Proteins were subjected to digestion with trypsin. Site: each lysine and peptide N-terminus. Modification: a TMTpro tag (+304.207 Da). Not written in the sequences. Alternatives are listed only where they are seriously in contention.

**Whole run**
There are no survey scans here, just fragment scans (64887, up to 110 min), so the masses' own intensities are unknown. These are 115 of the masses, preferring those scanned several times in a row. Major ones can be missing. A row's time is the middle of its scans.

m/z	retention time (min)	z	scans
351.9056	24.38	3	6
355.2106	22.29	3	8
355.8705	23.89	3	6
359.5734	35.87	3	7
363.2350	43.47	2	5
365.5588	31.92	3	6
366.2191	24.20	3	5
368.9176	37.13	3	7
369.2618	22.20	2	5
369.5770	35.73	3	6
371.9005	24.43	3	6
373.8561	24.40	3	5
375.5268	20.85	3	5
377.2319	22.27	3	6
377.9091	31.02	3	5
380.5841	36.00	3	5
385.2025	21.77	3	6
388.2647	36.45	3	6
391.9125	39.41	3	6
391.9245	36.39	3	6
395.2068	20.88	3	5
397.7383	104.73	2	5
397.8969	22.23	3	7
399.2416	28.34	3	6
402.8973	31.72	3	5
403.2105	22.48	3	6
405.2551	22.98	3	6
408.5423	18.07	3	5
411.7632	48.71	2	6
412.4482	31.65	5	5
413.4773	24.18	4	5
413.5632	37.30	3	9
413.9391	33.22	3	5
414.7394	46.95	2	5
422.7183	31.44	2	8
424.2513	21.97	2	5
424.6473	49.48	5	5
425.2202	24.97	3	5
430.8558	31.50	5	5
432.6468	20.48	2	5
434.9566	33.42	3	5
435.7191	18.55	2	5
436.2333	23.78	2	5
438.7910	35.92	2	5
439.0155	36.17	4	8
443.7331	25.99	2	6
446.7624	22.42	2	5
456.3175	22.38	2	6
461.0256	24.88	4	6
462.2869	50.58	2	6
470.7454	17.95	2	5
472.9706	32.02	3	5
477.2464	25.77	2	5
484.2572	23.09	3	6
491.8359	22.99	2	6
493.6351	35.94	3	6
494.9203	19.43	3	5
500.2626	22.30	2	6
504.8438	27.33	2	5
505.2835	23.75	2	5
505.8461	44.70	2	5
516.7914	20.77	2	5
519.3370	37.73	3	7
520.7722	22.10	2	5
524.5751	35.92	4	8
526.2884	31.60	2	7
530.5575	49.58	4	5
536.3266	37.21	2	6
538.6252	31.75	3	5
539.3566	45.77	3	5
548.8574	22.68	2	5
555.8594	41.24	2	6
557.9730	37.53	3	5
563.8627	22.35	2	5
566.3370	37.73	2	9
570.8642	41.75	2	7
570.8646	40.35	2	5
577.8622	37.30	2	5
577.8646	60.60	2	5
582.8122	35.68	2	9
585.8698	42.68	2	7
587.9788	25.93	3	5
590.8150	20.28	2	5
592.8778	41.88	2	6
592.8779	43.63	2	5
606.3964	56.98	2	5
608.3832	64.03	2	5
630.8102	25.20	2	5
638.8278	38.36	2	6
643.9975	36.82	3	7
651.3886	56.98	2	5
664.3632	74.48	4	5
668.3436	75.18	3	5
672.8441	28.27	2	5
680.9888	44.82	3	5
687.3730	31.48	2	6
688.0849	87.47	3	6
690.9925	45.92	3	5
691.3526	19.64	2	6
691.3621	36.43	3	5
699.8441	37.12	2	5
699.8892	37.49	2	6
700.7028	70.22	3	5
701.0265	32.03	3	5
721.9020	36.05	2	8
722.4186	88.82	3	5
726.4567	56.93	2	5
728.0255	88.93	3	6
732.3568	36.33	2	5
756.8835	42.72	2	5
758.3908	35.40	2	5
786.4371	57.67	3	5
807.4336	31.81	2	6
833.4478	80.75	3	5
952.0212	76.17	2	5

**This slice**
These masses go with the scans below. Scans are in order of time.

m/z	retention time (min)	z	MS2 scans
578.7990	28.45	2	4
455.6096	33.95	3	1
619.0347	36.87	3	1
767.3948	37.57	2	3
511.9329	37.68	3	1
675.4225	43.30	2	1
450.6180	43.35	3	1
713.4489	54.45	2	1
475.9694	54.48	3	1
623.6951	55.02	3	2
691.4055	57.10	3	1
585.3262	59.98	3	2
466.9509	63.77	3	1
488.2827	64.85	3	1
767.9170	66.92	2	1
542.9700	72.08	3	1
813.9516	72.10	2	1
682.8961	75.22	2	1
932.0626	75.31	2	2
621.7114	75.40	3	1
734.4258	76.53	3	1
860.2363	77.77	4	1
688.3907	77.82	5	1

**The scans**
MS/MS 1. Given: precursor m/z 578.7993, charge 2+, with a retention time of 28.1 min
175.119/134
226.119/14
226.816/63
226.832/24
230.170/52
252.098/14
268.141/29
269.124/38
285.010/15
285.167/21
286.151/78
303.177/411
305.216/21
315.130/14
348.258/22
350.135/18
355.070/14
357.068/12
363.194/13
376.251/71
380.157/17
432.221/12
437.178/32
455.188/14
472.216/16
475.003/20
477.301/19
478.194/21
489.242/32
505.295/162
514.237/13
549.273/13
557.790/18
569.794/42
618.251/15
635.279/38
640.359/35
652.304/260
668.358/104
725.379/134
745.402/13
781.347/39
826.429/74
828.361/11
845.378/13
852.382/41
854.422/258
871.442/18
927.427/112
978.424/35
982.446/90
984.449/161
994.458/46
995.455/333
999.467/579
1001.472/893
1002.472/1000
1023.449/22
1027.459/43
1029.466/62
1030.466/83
Ranking:
  AEYGEQR [99%]
Fragment annotation: y1 = 175.119, y2-18 = 285.167, y2-17 = 286.151, y2 = 303.177, whole tag = 305.216, internal GEQ = 315.130, a1 = 348.258, internal EYG = 350.135, b1 = 376.251, y3 = 432.221, y4-17 = 472.216, a2 = 477.301, internal YGEQ = 478.194, y4 = 489.242, b2 = 505.295, parent-18(2+) = 569.794, y5-17 = 635.279, a3 = 640.359, y5 = 652.304, b3 = 668.358, b4 = 725.379, y6 = 781.347, a5 = 826.429, b5 = 854.422

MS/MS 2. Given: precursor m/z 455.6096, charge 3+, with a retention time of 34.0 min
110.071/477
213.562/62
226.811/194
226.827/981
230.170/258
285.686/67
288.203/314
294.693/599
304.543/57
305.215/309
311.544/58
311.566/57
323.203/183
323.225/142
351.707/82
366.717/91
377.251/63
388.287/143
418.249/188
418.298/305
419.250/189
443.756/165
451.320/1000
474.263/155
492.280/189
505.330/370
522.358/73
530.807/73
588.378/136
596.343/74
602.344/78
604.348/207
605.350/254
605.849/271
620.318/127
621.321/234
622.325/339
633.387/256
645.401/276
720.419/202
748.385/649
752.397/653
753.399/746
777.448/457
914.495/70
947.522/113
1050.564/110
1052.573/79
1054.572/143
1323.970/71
Ranking:
  LSQSGHK [99%]
Fragment annotation: imm(H) = 110.071, y2(2+) = 294.693, whole tag = 305.215, y3(2+) = 323.203, y4(2+) = 366.717, b1 = 418.298, y1 = 451.320, y6(2+) = 474.263, b2 = 505.330, y2 = 588.378, b3 = 633.387, y3 = 645.401, b4 = 720.419, b5 = 777.448, b6 = 914.495, y6 = 947.522

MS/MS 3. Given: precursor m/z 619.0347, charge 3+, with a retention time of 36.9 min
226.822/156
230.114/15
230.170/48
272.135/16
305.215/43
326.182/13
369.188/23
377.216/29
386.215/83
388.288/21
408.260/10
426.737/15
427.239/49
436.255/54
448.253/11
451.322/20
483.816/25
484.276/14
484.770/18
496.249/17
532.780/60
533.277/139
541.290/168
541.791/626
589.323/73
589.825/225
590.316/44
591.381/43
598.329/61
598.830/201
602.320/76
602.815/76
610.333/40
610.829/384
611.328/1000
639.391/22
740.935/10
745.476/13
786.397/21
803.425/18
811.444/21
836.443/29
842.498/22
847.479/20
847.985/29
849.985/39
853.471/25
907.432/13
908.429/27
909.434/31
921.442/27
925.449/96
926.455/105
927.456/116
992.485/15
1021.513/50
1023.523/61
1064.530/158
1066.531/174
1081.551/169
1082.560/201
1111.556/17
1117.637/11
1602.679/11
Ranking: not identified

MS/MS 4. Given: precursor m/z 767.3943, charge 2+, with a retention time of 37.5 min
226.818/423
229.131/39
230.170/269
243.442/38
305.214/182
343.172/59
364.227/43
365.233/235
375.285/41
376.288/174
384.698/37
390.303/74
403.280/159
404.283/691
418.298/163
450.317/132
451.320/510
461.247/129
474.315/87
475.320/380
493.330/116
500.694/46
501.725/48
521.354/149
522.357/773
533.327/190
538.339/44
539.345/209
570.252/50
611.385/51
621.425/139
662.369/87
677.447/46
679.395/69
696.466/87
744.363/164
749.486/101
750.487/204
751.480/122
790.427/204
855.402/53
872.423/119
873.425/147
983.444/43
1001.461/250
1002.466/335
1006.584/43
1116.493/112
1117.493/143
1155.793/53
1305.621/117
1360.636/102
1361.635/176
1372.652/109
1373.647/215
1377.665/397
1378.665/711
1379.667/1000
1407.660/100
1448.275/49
Ranking:
  LDEQPGETNAR [99%]
Fragment annotation: y2-17 = 229.131, whole tag = 305.214, y3-17 = 343.172, a1 = 390.303, b1 = 418.298, y4 = 461.247, b2 = 533.327, b3 = 662.369, y7 = 744.363, b4 = 790.427, y8-17 = 855.402, y8 = 872.423, y9 = 1001.461, y10 = 1116.493, y10 13C = 1117.493

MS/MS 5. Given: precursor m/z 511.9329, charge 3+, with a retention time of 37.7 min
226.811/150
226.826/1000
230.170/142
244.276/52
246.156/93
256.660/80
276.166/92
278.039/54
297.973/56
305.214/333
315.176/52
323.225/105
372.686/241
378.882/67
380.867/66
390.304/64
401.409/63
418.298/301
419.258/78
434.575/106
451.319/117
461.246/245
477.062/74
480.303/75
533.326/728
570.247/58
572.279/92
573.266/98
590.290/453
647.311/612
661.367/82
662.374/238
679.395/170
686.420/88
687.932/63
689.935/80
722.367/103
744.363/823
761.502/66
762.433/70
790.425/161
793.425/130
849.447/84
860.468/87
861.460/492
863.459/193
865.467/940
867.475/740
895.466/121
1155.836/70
The same neutral mass as scan 4, at another charge and at about the same time. Shared peaks include that scan's b1, b2, b3, b4, y4 and y7.
Ranking:
  LDEQPGETNAR [99%]
Fragment annotation: y2 = 246.156, whole tag = 305.214, y7(2+) = 372.686, a1 = 390.304, b1 = 418.298, y4 = 461.246, b2 = 533.326, y5-18 = 572.279, y5-17 = 573.266, y5 = 590.290, y6 = 647.311, b3 = 662.374, y7 = 744.363, a4 = 762.433, b4 = 790.425

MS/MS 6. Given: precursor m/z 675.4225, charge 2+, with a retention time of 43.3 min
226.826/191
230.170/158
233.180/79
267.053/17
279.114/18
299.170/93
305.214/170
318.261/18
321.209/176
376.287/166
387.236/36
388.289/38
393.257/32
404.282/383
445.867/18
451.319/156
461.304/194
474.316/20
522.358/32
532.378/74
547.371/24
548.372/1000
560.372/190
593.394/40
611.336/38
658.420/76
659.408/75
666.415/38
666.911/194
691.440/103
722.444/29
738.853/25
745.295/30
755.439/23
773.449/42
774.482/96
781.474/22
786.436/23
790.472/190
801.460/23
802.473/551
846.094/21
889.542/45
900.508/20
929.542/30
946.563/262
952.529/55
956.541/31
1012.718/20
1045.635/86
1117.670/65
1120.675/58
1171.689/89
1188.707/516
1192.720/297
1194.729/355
Ranking:
  VGVNQPK [99%]
Fragment annotation: whole tag = 305.214, a1 = 376.287, b1 = 404.282, y1 = 451.319, b2 = 461.304, a3 = 532.378, y2 = 548.372, b3 = 560.372, y3-18 = 658.420, y3-17 = 659.408, parent-18(2+) = 666.415, parent-17(2+) = 666.911, y4-17 = 773.449, a5 = 774.482, y4 = 790.472, b5 = 802.473, y5 = 889.542, y6-17 = 929.542, y6 = 946.563

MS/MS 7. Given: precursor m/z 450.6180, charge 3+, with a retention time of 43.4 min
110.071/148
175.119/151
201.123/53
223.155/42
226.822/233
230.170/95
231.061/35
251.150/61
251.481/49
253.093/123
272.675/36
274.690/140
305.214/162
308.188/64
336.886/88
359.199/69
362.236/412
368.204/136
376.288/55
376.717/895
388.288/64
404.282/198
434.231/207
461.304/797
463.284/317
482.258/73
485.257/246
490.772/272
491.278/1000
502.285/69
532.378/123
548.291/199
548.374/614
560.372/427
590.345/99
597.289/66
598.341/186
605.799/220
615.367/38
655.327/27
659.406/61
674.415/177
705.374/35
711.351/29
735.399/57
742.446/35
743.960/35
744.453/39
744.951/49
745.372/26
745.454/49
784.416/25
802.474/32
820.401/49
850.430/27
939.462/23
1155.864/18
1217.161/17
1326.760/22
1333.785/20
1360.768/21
Same neutral mass as scan 6, in a different charge state and at about the same time. Recurring here: that scan's b1, b2, b3, b5 and y2.
Ranking:
  VGVNQPK [95%]
Fragment annotation: y2(2+) = 274.690, whole tag = 305.214, a1 = 376.288, b1 = 404.282, b2 = 461.304, a3 = 532.378, y2 = 548.374, b3 = 560.372, y3-17 = 659.406, b4 = 674.415, b5 = 802.474

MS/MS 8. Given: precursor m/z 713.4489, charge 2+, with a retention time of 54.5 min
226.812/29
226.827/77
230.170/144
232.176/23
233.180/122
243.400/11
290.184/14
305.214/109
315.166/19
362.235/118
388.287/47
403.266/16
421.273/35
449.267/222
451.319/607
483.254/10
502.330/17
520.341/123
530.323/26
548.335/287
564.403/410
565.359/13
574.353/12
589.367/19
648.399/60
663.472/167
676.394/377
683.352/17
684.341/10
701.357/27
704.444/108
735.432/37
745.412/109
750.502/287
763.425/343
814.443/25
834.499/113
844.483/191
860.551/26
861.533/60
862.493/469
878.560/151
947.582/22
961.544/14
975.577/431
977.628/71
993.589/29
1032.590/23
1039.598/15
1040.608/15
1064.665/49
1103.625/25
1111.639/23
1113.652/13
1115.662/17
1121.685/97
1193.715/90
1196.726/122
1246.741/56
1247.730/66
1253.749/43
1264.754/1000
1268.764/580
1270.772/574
Ranking:
  GSVQSVIK [99%]
Fragment annotation: whole tag = 305.214, internal SVQ = 315.166, b1 = 362.235, a2 = 421.273, b2 = 449.267, y1 = 451.319, a3 = 520.341, b3-18 = 530.323, b3 = 548.335, y2 = 564.403, a4 = 648.399, y3 = 663.472, b4 = 676.394, parent-18(2+) = 704.444, a5 = 735.432, b5-18 = 745.412, y4 = 750.502, b5 = 763.425, a6 = 834.499, b6-18 = 844.483, y5-18 = 860.551, y5-17 = 861.533, b6 = 862.493, y5 = 878.560, a7 = 947.582, b7 = 975.577, y6 = 977.628, y7 = 1064.665

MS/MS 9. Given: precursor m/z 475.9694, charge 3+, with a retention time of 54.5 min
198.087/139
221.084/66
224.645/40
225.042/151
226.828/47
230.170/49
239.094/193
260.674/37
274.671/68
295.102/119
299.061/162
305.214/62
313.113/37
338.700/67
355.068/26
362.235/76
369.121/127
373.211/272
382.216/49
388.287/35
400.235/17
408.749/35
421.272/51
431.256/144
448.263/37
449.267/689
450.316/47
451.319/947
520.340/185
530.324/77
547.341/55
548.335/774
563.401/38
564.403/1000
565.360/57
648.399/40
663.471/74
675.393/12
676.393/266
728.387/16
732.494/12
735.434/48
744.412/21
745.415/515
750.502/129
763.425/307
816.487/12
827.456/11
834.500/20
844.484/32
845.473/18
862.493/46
The same neutral mass as scan 8, at another charge and at about the same time. Shared peaks include that scan's b3, b4, b5, b6, y1, y2, y3 and y4.
Ranking:
  GSVQSVIK [99%]
Fragment annotation: whole tag = 305.214, b1 = 362.235, a2 = 421.272, b2-18 = 431.256, b2 = 449.267, y1 = 451.319, a3 = 520.340, b3-18 = 530.324, b3 = 548.335, y2 = 564.403, a4 = 648.399, y3 = 663.471, b4 = 676.393, y4-18 = 732.494, a5 = 735.434, b5-18 = 745.415, y4 = 750.502, b5 = 763.425, a6 = 834.500, b6-18 = 844.484, b6-17 = 845.473, b6 = 862.493

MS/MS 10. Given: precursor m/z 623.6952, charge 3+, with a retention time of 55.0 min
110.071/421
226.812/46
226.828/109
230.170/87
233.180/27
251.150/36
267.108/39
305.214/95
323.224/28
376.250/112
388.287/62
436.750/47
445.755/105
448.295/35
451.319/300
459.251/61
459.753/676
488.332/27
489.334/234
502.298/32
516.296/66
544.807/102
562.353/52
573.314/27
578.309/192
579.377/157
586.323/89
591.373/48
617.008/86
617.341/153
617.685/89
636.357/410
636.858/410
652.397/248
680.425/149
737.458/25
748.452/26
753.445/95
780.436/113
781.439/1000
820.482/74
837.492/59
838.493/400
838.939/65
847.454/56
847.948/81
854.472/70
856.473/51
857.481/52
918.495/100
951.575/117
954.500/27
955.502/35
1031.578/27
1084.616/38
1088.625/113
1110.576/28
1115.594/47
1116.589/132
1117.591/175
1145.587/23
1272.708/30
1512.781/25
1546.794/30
Ranking:
  ALYEHLGTTQK [99%]
Fragment annotation: imm(H) = 110.071, internal HL = 251.150, internal EH = 267.108, whole tag = 305.214, b1 = 376.250, y1 = 451.319, b5(2+) = 459.753, b2 = 489.334, b6(2+) = 516.296, b7(2+) = 544.807, y2-17 = 562.353, y2 = 579.377, b8-18(2+) = 586.323, parent-18(3+) = 617.685, b3 = 652.397, y3 = 680.425, a4 = 753.445, b4 = 781.439, y5-18 = 820.482, y5 = 838.493, b5 = 918.495, y6 = 951.575, b6 = 1031.578

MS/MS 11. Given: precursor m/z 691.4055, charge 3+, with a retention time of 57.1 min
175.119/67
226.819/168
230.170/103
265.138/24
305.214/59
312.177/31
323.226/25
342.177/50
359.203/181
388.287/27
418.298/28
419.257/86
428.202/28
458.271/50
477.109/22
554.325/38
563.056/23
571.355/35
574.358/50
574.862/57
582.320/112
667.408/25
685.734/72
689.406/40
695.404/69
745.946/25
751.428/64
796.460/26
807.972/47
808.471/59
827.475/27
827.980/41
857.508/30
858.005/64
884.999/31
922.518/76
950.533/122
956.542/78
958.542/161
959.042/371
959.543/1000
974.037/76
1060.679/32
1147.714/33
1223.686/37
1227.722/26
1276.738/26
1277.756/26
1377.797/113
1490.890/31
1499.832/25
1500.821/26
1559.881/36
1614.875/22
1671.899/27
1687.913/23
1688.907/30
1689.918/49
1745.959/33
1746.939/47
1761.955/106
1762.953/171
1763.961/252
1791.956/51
Ranking:
  NYITESGKIVPSR [99%]
Fragment annotation: y1 = 175.119, whole tag = 305.214, y3-17 = 342.177, y3 = 359.203, b1 = 419.257, y4 = 458.271, a2 = 554.325, y5 = 571.355, y8(2+) = 574.358, y8(2+) 13C = 574.862, b2 = 582.320, a3 = 667.408, parent-17(3+) = 685.734, y10(2+) = 689.406, b3 = 695.404, y11(2+) = 745.946, b8(2+) = 751.428, b4 = 796.460, b9(2+) = 807.972, b9(2+) 13C = 808.471, y12(2+) = 827.475, y12(2+) 13C = 827.980, b10(2+) = 857.508, y7 = 1060.679, y8 = 1147.714, y10 = 1377.797, y11 = 1490.890

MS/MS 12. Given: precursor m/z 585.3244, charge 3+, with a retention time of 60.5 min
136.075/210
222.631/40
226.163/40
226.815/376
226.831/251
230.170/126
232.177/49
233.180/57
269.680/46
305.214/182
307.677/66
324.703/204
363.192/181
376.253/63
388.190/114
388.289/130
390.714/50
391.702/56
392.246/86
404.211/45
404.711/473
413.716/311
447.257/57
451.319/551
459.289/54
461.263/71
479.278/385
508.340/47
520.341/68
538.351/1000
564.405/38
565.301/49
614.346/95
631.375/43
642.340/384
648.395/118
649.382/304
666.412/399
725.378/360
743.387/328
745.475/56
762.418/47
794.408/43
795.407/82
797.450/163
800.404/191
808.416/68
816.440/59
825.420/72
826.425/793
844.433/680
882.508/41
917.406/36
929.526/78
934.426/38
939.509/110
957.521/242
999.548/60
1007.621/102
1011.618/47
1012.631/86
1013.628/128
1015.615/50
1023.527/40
Ranking:
  SSYTTLMQSK [99%]
Fragment annotation: imm(Y) = 136.075, y1(2+) = 226.163, y2(2+) = 269.680, whole tag = 305.214, y3-18(2+) = 324.703, y4-17(2+) = 390.714, b1 = 392.246, y5-17(2+) = 447.257, y1 = 451.319, b2-18 = 461.263, b2 = 479.278, y2-18 = 520.341, y2 = 538.351, a3 = 614.346, b3 = 642.340, y3-18 = 648.395, y3-17 = 649.382, y3 = 666.412, b4-18 = 725.378, b4 = 743.387, y4 = 797.450, a5 = 816.440, b5-18 = 826.425, b5 = 844.433, a6 = 929.526, b6-18 = 939.509, b6 = 957.521

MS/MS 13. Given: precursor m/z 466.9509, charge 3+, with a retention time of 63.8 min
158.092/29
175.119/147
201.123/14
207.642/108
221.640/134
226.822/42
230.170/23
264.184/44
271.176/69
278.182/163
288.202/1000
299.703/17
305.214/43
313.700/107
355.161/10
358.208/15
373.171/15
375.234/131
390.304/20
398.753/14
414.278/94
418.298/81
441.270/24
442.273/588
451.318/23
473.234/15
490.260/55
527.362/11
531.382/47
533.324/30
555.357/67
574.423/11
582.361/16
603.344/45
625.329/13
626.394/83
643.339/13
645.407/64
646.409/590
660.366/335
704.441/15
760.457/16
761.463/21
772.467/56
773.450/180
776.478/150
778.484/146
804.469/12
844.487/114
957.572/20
Ranking:
  HLAIGIDSLR [99%]
Fragment annotation: y1-17 = 158.092, y1 = 175.119, internal SL = 201.123, b1(2+) = 221.640, y2-17 = 271.176, b2(2+) = 278.182, y2 = 288.202, whole tag = 305.214, b3(2+) = 313.700, y3-17 = 358.208, internal GIDS = 373.171, y3 = 375.234, b5(2+) = 398.753, a1 = 414.278, b1 = 442.273, y4-17 = 473.234, y4 = 490.260, a2 = 527.362, b2 = 555.357, y5 = 603.344, b3 = 626.394, y6-17 = 643.339, y6 = 660.366, y7 = 773.450, b5-18 = 778.484, y8 = 844.487, y9 = 957.572

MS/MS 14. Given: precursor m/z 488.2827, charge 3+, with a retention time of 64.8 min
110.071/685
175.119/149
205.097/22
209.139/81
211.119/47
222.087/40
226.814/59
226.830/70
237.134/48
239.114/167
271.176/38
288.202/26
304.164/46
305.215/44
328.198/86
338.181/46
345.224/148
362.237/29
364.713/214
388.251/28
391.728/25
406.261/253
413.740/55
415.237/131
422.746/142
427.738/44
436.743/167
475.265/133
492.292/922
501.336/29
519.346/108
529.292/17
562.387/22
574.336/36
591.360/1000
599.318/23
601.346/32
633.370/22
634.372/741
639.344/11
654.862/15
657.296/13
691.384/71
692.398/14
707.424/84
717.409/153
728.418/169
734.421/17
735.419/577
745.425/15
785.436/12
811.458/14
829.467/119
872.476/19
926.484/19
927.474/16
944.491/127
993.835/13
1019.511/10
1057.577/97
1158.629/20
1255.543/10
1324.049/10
Ranking:
  TIDTHVFGLR [99%]
Fragment annotation: imm(H) = 110.071, y1 = 175.119, internal FG = 205.097, internal HV-28 = 209.139, internal TH-28 = 211.119, internal HV = 237.134, internal TH = 239.114, y2-17 = 271.176, y2 = 288.202, internal VFG = 304.164, whole tag = 305.215, y3-17 = 328.198, internal THV = 338.181, y3 = 345.224, y6(2+) = 364.713, b1 = 406.261, y7(2+) = 415.237, b5-18(2+) = 427.738, b5(2+) = 436.743, y4-17 = 475.265, y4 = 492.292, b2-18 = 501.336, b2 = 519.346, y9(2+) = 529.292, y5-17 = 574.336, y5 = 591.360, b3 = 634.372, a4 = 707.424, b4-18 = 717.409, y6 = 728.418, b4 = 735.419, y7-18 = 811.458, y7 = 829.467, b5 = 872.476, y8-18 = 926.484, y8-17 = 927.474, y8 = 944.491, y9 = 1057.577

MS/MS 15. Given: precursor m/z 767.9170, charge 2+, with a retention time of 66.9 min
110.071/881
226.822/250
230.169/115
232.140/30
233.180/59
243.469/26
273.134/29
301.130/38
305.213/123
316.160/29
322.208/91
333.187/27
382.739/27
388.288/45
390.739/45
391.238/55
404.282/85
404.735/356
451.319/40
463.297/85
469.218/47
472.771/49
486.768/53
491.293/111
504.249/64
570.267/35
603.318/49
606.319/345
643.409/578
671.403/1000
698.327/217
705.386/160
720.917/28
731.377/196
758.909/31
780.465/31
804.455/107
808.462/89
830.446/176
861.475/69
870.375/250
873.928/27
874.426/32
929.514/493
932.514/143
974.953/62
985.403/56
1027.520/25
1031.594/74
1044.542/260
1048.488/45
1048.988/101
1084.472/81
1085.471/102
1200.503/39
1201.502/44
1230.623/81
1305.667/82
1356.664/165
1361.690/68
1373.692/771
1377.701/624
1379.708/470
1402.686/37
Ranking:
  WDVVGAVGNTGR [99%]
Fragment annotation: y2 = 232.140, whole tag = 305.213, y3-17 = 316.160, y3 = 333.187, a1 = 463.297, b1 = 491.293, y5 = 504.249, y6 = 603.318, b2 = 606.319, b3 = 705.386, y8 = 731.377, parent-18(2+) = 758.909, b4 = 804.455, y9 = 830.446, b5 = 861.475, y10 = 929.514, b6 = 932.514, y11-17 = 1027.520, y11 = 1044.542

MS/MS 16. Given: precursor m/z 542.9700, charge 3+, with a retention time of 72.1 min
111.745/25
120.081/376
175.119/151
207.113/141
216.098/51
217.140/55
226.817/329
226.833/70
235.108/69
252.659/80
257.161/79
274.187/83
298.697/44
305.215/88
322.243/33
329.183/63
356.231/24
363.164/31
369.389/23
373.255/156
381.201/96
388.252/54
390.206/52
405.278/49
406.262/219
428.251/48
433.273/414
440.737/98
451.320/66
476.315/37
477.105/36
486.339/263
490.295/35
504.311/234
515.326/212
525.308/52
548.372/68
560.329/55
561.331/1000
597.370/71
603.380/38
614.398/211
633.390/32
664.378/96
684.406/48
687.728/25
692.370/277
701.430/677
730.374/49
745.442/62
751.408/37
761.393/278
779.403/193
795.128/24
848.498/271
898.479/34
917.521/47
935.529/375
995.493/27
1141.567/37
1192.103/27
Ranking:
  QAGMSFSQLVVR [99%]
Fragment annotation: imm(F) = 120.081, y1 = 175.119, internal SF-28 = 207.113, internal SQ = 216.098, internal SF = 235.108, y2-17 = 257.161, y2 = 274.187, whole tag = 305.215, internal SQL = 329.183, y3-17 = 356.231, internal FSQ = 363.164, y3 = 373.255, a1 = 405.278, internal SQLV = 428.251, b1 = 433.273, a2 = 476.315, y4 = 486.339, b2 = 504.311, b3 = 561.331, y5-17 = 597.370, y5 = 614.398, a4 = 664.378, y6-17 = 684.406, b4 = 692.370, y6 = 701.430, a5 = 751.408, b5-18 = 761.393, b5 = 779.403, y7 = 848.498, y8-18 = 917.521, y8 = 935.529, b7-18 = 995.493, b8 = 1141.567

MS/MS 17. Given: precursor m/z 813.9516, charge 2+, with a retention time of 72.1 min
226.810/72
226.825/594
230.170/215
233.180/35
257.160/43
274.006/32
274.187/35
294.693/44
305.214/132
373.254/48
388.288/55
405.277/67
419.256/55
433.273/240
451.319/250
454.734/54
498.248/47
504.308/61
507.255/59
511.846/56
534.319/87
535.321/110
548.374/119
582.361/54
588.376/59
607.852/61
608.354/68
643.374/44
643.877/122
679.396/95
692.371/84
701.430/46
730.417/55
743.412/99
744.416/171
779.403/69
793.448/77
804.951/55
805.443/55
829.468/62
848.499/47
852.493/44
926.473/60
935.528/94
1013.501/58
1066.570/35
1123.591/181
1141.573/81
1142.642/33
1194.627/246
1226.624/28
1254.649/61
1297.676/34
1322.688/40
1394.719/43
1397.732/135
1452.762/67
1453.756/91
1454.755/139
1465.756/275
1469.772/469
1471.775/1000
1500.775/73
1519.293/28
Same neutral mass as scan 16, at another charge and at about the same time. Recurring here: scan 16's b4, b5, b8, y2, y3, y6, y7 and y8.
Ranking:
  QAGMSFSQLVVR [99%]
Fragment annotation: y2-17 = 257.160, y2 = 274.187, whole tag = 305.214, y3 = 373.254, a1 = 405.277, b1 = 433.273, b2 = 504.308, b4 = 692.371, y6 = 701.430, b5 = 779.403, parent-18(2+) = 804.951, parent-17(2+) = 805.443, y7 = 848.499, b6 = 926.473, y8 = 935.528, b7 = 1013.501, y9 = 1066.570, y10 = 1123.591, b8 = 1141.573, y11 = 1194.627, b9 = 1254.649

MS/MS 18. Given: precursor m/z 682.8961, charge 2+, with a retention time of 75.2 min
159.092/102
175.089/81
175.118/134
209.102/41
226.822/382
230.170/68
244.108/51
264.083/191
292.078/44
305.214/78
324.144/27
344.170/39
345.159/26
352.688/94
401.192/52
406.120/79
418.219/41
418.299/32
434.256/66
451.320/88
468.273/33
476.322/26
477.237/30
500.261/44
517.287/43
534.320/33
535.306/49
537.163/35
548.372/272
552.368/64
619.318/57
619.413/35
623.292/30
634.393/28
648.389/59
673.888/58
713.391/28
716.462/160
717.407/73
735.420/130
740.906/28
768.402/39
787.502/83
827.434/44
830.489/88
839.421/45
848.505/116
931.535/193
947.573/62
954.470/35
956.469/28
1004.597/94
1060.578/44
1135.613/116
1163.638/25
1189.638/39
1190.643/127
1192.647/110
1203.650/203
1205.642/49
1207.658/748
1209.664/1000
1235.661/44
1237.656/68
Ranking:
  ETLSIVGWR [99%]
Fragment annotation: imm(W) = 159.092, y1 = 175.118, whole tag = 305.214, y2-17 = 344.170, y3-17 = 401.192, y3 = 418.219, b1 = 434.256, y4-17 = 500.261, y4 = 517.287, b2 = 535.306, b3 = 648.389, parent-18(2+) = 673.888, y6 = 717.407, b4 = 735.420, y7 = 830.489, b5 = 848.505, y8 = 931.535, b6 = 947.573, b7 = 1004.597

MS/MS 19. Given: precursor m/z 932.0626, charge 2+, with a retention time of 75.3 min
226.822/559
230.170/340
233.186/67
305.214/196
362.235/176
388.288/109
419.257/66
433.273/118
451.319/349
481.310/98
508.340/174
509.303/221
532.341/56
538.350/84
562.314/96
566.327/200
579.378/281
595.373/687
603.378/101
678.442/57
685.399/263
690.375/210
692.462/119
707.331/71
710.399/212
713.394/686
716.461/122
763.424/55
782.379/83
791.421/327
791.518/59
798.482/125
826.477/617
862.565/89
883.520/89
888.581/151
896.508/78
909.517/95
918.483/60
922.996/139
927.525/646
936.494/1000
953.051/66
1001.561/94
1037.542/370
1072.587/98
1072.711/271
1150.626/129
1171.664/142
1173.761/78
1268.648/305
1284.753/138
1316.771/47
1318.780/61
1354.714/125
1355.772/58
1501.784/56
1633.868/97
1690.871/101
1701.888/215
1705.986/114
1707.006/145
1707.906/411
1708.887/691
Ranking:
  QEQTPLAVIAGK [99%]
Fragment annotation: whole tag = 305.214, b1 = 433.273, y1 = 451.319, y2 = 508.340, b2 = 562.314, y3 = 579.378, b3 = 690.375, y4 = 692.462, a4 = 763.424, b4 = 791.421, y5 = 791.518, y6 = 862.565, b6 = 1001.561, b7 = 1072.587, y8 = 1072.711, b8 = 1171.664, y9 = 1173.761, b9 = 1284.753, b10 = 1355.772
Apparently also in the isolation window: GFGFITPEDGSK, 2+, precursor 932.01. Ions: b2 = 509.303, y2 = 538.350, b3 = 566.327, y3 = 595.373, y4 = 710.399, b4 = 713.394, b5 = 826.477, b6 = 927.525, y6 = 936.494, y7 = 1037.542, y8 = 1150.626, b9 = 1268.648, y10 = 1354.714, y11 = 1501.784

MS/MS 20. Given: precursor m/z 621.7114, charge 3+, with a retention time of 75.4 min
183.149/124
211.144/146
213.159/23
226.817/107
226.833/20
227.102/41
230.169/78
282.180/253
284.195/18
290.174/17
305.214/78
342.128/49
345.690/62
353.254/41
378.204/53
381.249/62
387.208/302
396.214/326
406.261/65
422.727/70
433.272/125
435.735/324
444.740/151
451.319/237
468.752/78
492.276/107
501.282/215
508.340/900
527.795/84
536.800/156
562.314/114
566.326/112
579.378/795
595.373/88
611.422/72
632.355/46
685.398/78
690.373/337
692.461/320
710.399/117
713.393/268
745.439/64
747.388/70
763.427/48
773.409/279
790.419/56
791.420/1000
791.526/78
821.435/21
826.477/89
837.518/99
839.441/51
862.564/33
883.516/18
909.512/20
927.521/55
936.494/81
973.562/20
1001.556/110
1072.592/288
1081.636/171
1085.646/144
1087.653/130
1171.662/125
The same neutral mass as scan 19, in a different charge state and at about the same time. The peaks in common include that scan's b7, b8, y1, y2, y3, y4, y5 and y6.
Ranking:
  QEQTPLAVIAGK [99%]
Fragment annotation: internal PL-28 = 183.149, internal PL = 211.144, internal VI = 213.159, internal PLA = 282.180, internal LAV = 284.195, whole tag = 305.214, internal PLAV = 381.249, b1 = 433.272, y1 = 451.319, y2 = 508.340, b2 = 562.314, y3 = 579.378, b3 = 690.373, y4 = 692.461, a4 = 763.427, b4-18 = 773.409, b4 = 791.420, y5 = 791.526, y6 = 862.564, a6 = 973.562, b6 = 1001.556, b7 = 1072.592, b8 = 1171.662
Apparently also in the isolation window: GFGFITPEDGSK, 3+, precursor 621.68. Ions: b3 = 566.326, y3 = 595.373, y4 = 710.399, b4 = 713.393, b5 = 826.477, y5 = 839.441, b6 = 927.521, y6 = 936.494

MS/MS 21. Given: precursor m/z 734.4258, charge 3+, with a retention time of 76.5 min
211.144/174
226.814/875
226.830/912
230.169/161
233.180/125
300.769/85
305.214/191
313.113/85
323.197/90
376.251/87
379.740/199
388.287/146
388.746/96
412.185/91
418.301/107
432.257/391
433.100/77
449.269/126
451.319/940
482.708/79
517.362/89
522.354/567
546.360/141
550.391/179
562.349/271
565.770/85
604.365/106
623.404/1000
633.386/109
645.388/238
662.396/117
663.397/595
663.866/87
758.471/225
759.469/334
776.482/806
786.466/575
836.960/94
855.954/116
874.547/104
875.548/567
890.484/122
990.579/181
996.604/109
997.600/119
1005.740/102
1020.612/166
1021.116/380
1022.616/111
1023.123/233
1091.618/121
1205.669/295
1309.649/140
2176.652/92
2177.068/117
Ranking:
  SGLTIVN(+0.98)TNPLYTAK [99%]
Fragment annotation: internal PL = 211.144, whole tag = 305.214, b2 = 449.269, y1 = 451.319, y2 = 522.354, b3 = 562.349, y3 = 623.404, b4-18 = 645.388, b4 = 663.397, y9(2+) = 663.866, b5-18 = 758.471, b5 = 776.482, y4 = 786.466, b6 = 875.548, b7 = 990.579, y6 = 996.604, y6 13C = 997.600, b8 = 1091.618, b9 = 1205.669

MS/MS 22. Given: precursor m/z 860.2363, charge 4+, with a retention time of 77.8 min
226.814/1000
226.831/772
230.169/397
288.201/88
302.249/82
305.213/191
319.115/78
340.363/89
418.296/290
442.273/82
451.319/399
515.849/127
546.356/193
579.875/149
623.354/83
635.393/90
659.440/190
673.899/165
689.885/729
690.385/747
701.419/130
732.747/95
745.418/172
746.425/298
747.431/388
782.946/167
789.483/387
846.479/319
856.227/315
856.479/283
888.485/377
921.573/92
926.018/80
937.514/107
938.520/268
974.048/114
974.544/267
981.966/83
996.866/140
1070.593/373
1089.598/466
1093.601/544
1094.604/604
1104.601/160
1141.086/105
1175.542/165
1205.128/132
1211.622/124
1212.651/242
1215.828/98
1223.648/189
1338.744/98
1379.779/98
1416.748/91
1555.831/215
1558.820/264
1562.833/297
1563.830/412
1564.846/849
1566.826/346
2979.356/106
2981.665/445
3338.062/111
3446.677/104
Ranking:
  IQLYVARDDLPEGVYNEQFKK [99%]
Fragment annotation: whole tag = 305.213, b1 = 418.296, y1 = 451.319, y3(2+) = 515.849, b2 = 546.356, y4(2+) = 579.875, y5-18(2+) = 635.393, b3 = 659.440, b9(2+) = 689.885, b9(2+) 13C = 690.385, y6(2+) = 701.419, b10(2+) = 746.425, y7(2+) = 782.946, b5 = 921.573, b14(2+) = 937.514, y11(2+) = 974.048, y15(2+) = 1223.648

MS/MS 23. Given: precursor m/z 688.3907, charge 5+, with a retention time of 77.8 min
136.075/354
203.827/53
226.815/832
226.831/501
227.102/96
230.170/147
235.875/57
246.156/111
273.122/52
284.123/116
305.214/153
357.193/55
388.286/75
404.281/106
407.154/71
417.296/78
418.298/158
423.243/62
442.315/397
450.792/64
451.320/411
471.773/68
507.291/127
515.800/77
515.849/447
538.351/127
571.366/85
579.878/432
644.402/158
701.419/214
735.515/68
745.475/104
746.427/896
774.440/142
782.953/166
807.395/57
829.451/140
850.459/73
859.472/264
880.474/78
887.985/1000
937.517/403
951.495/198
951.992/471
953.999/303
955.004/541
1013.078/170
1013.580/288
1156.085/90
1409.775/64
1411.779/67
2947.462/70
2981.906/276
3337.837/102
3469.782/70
The same neutral mass as scan 22, at another charge and at about the same time. Recurring here: that scan's b1, b10(2+), b14(2+), y1, y3(2+), y4(2+), y6(2+) and y7(2+).
Ranking:
  IQLYVARDDLPEGVYNEQFKK [99%]
Fragment annotation: imm(Y) = 136.075, internal PE = 227.102, internal PEG = 284.123, whole tag = 305.214, internal YNE = 407.154, b1 = 418.298, y2(2+) = 442.315, y1 = 451.320, y3(2+) = 515.849, y4-17(2+) = 571.366, y4(2+) = 579.878, y5(2+) = 644.402, y6(2+) = 701.419, b10(2+) = 746.427, y7-17(2+) = 774.440, y7(2+) = 782.953, b12(2+) = 859.472, b13(2+) = 887.985, b14(2+) = 937.517

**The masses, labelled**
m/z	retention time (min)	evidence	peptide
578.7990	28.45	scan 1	AEYGEQR
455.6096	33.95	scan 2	LSQSGHK
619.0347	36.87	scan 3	no label
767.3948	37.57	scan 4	LDEQPGETNAR
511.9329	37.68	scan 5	LDEQPGETNAR
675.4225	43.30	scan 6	VGVNQPK
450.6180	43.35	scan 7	VGVNQPK
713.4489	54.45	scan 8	GSVQSVIK
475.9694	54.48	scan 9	GSVQSVIK
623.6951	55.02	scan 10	ALYEHLGTTQK
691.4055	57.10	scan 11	NYITESGKIVPSR
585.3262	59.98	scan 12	SSYTTLMQSK
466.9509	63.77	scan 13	HLAIGIDSLR
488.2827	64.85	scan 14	TIDTHVFGLR
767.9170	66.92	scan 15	WDVVGAVGNTGR
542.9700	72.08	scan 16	QAGMSFSQLVVR
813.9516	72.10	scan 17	QAGMSFSQLVVR
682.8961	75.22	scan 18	ETLSIVGWR
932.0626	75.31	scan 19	QEQTPLAVIAGK
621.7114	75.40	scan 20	QEQTPLAVIAGK
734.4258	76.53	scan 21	SGLTIVN(+0.98)TNPLYTAK
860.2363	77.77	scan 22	IQLYVARDDLPEGVYNEQFKK
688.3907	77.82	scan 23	IQLYVARDDLPEGVYNEQFKK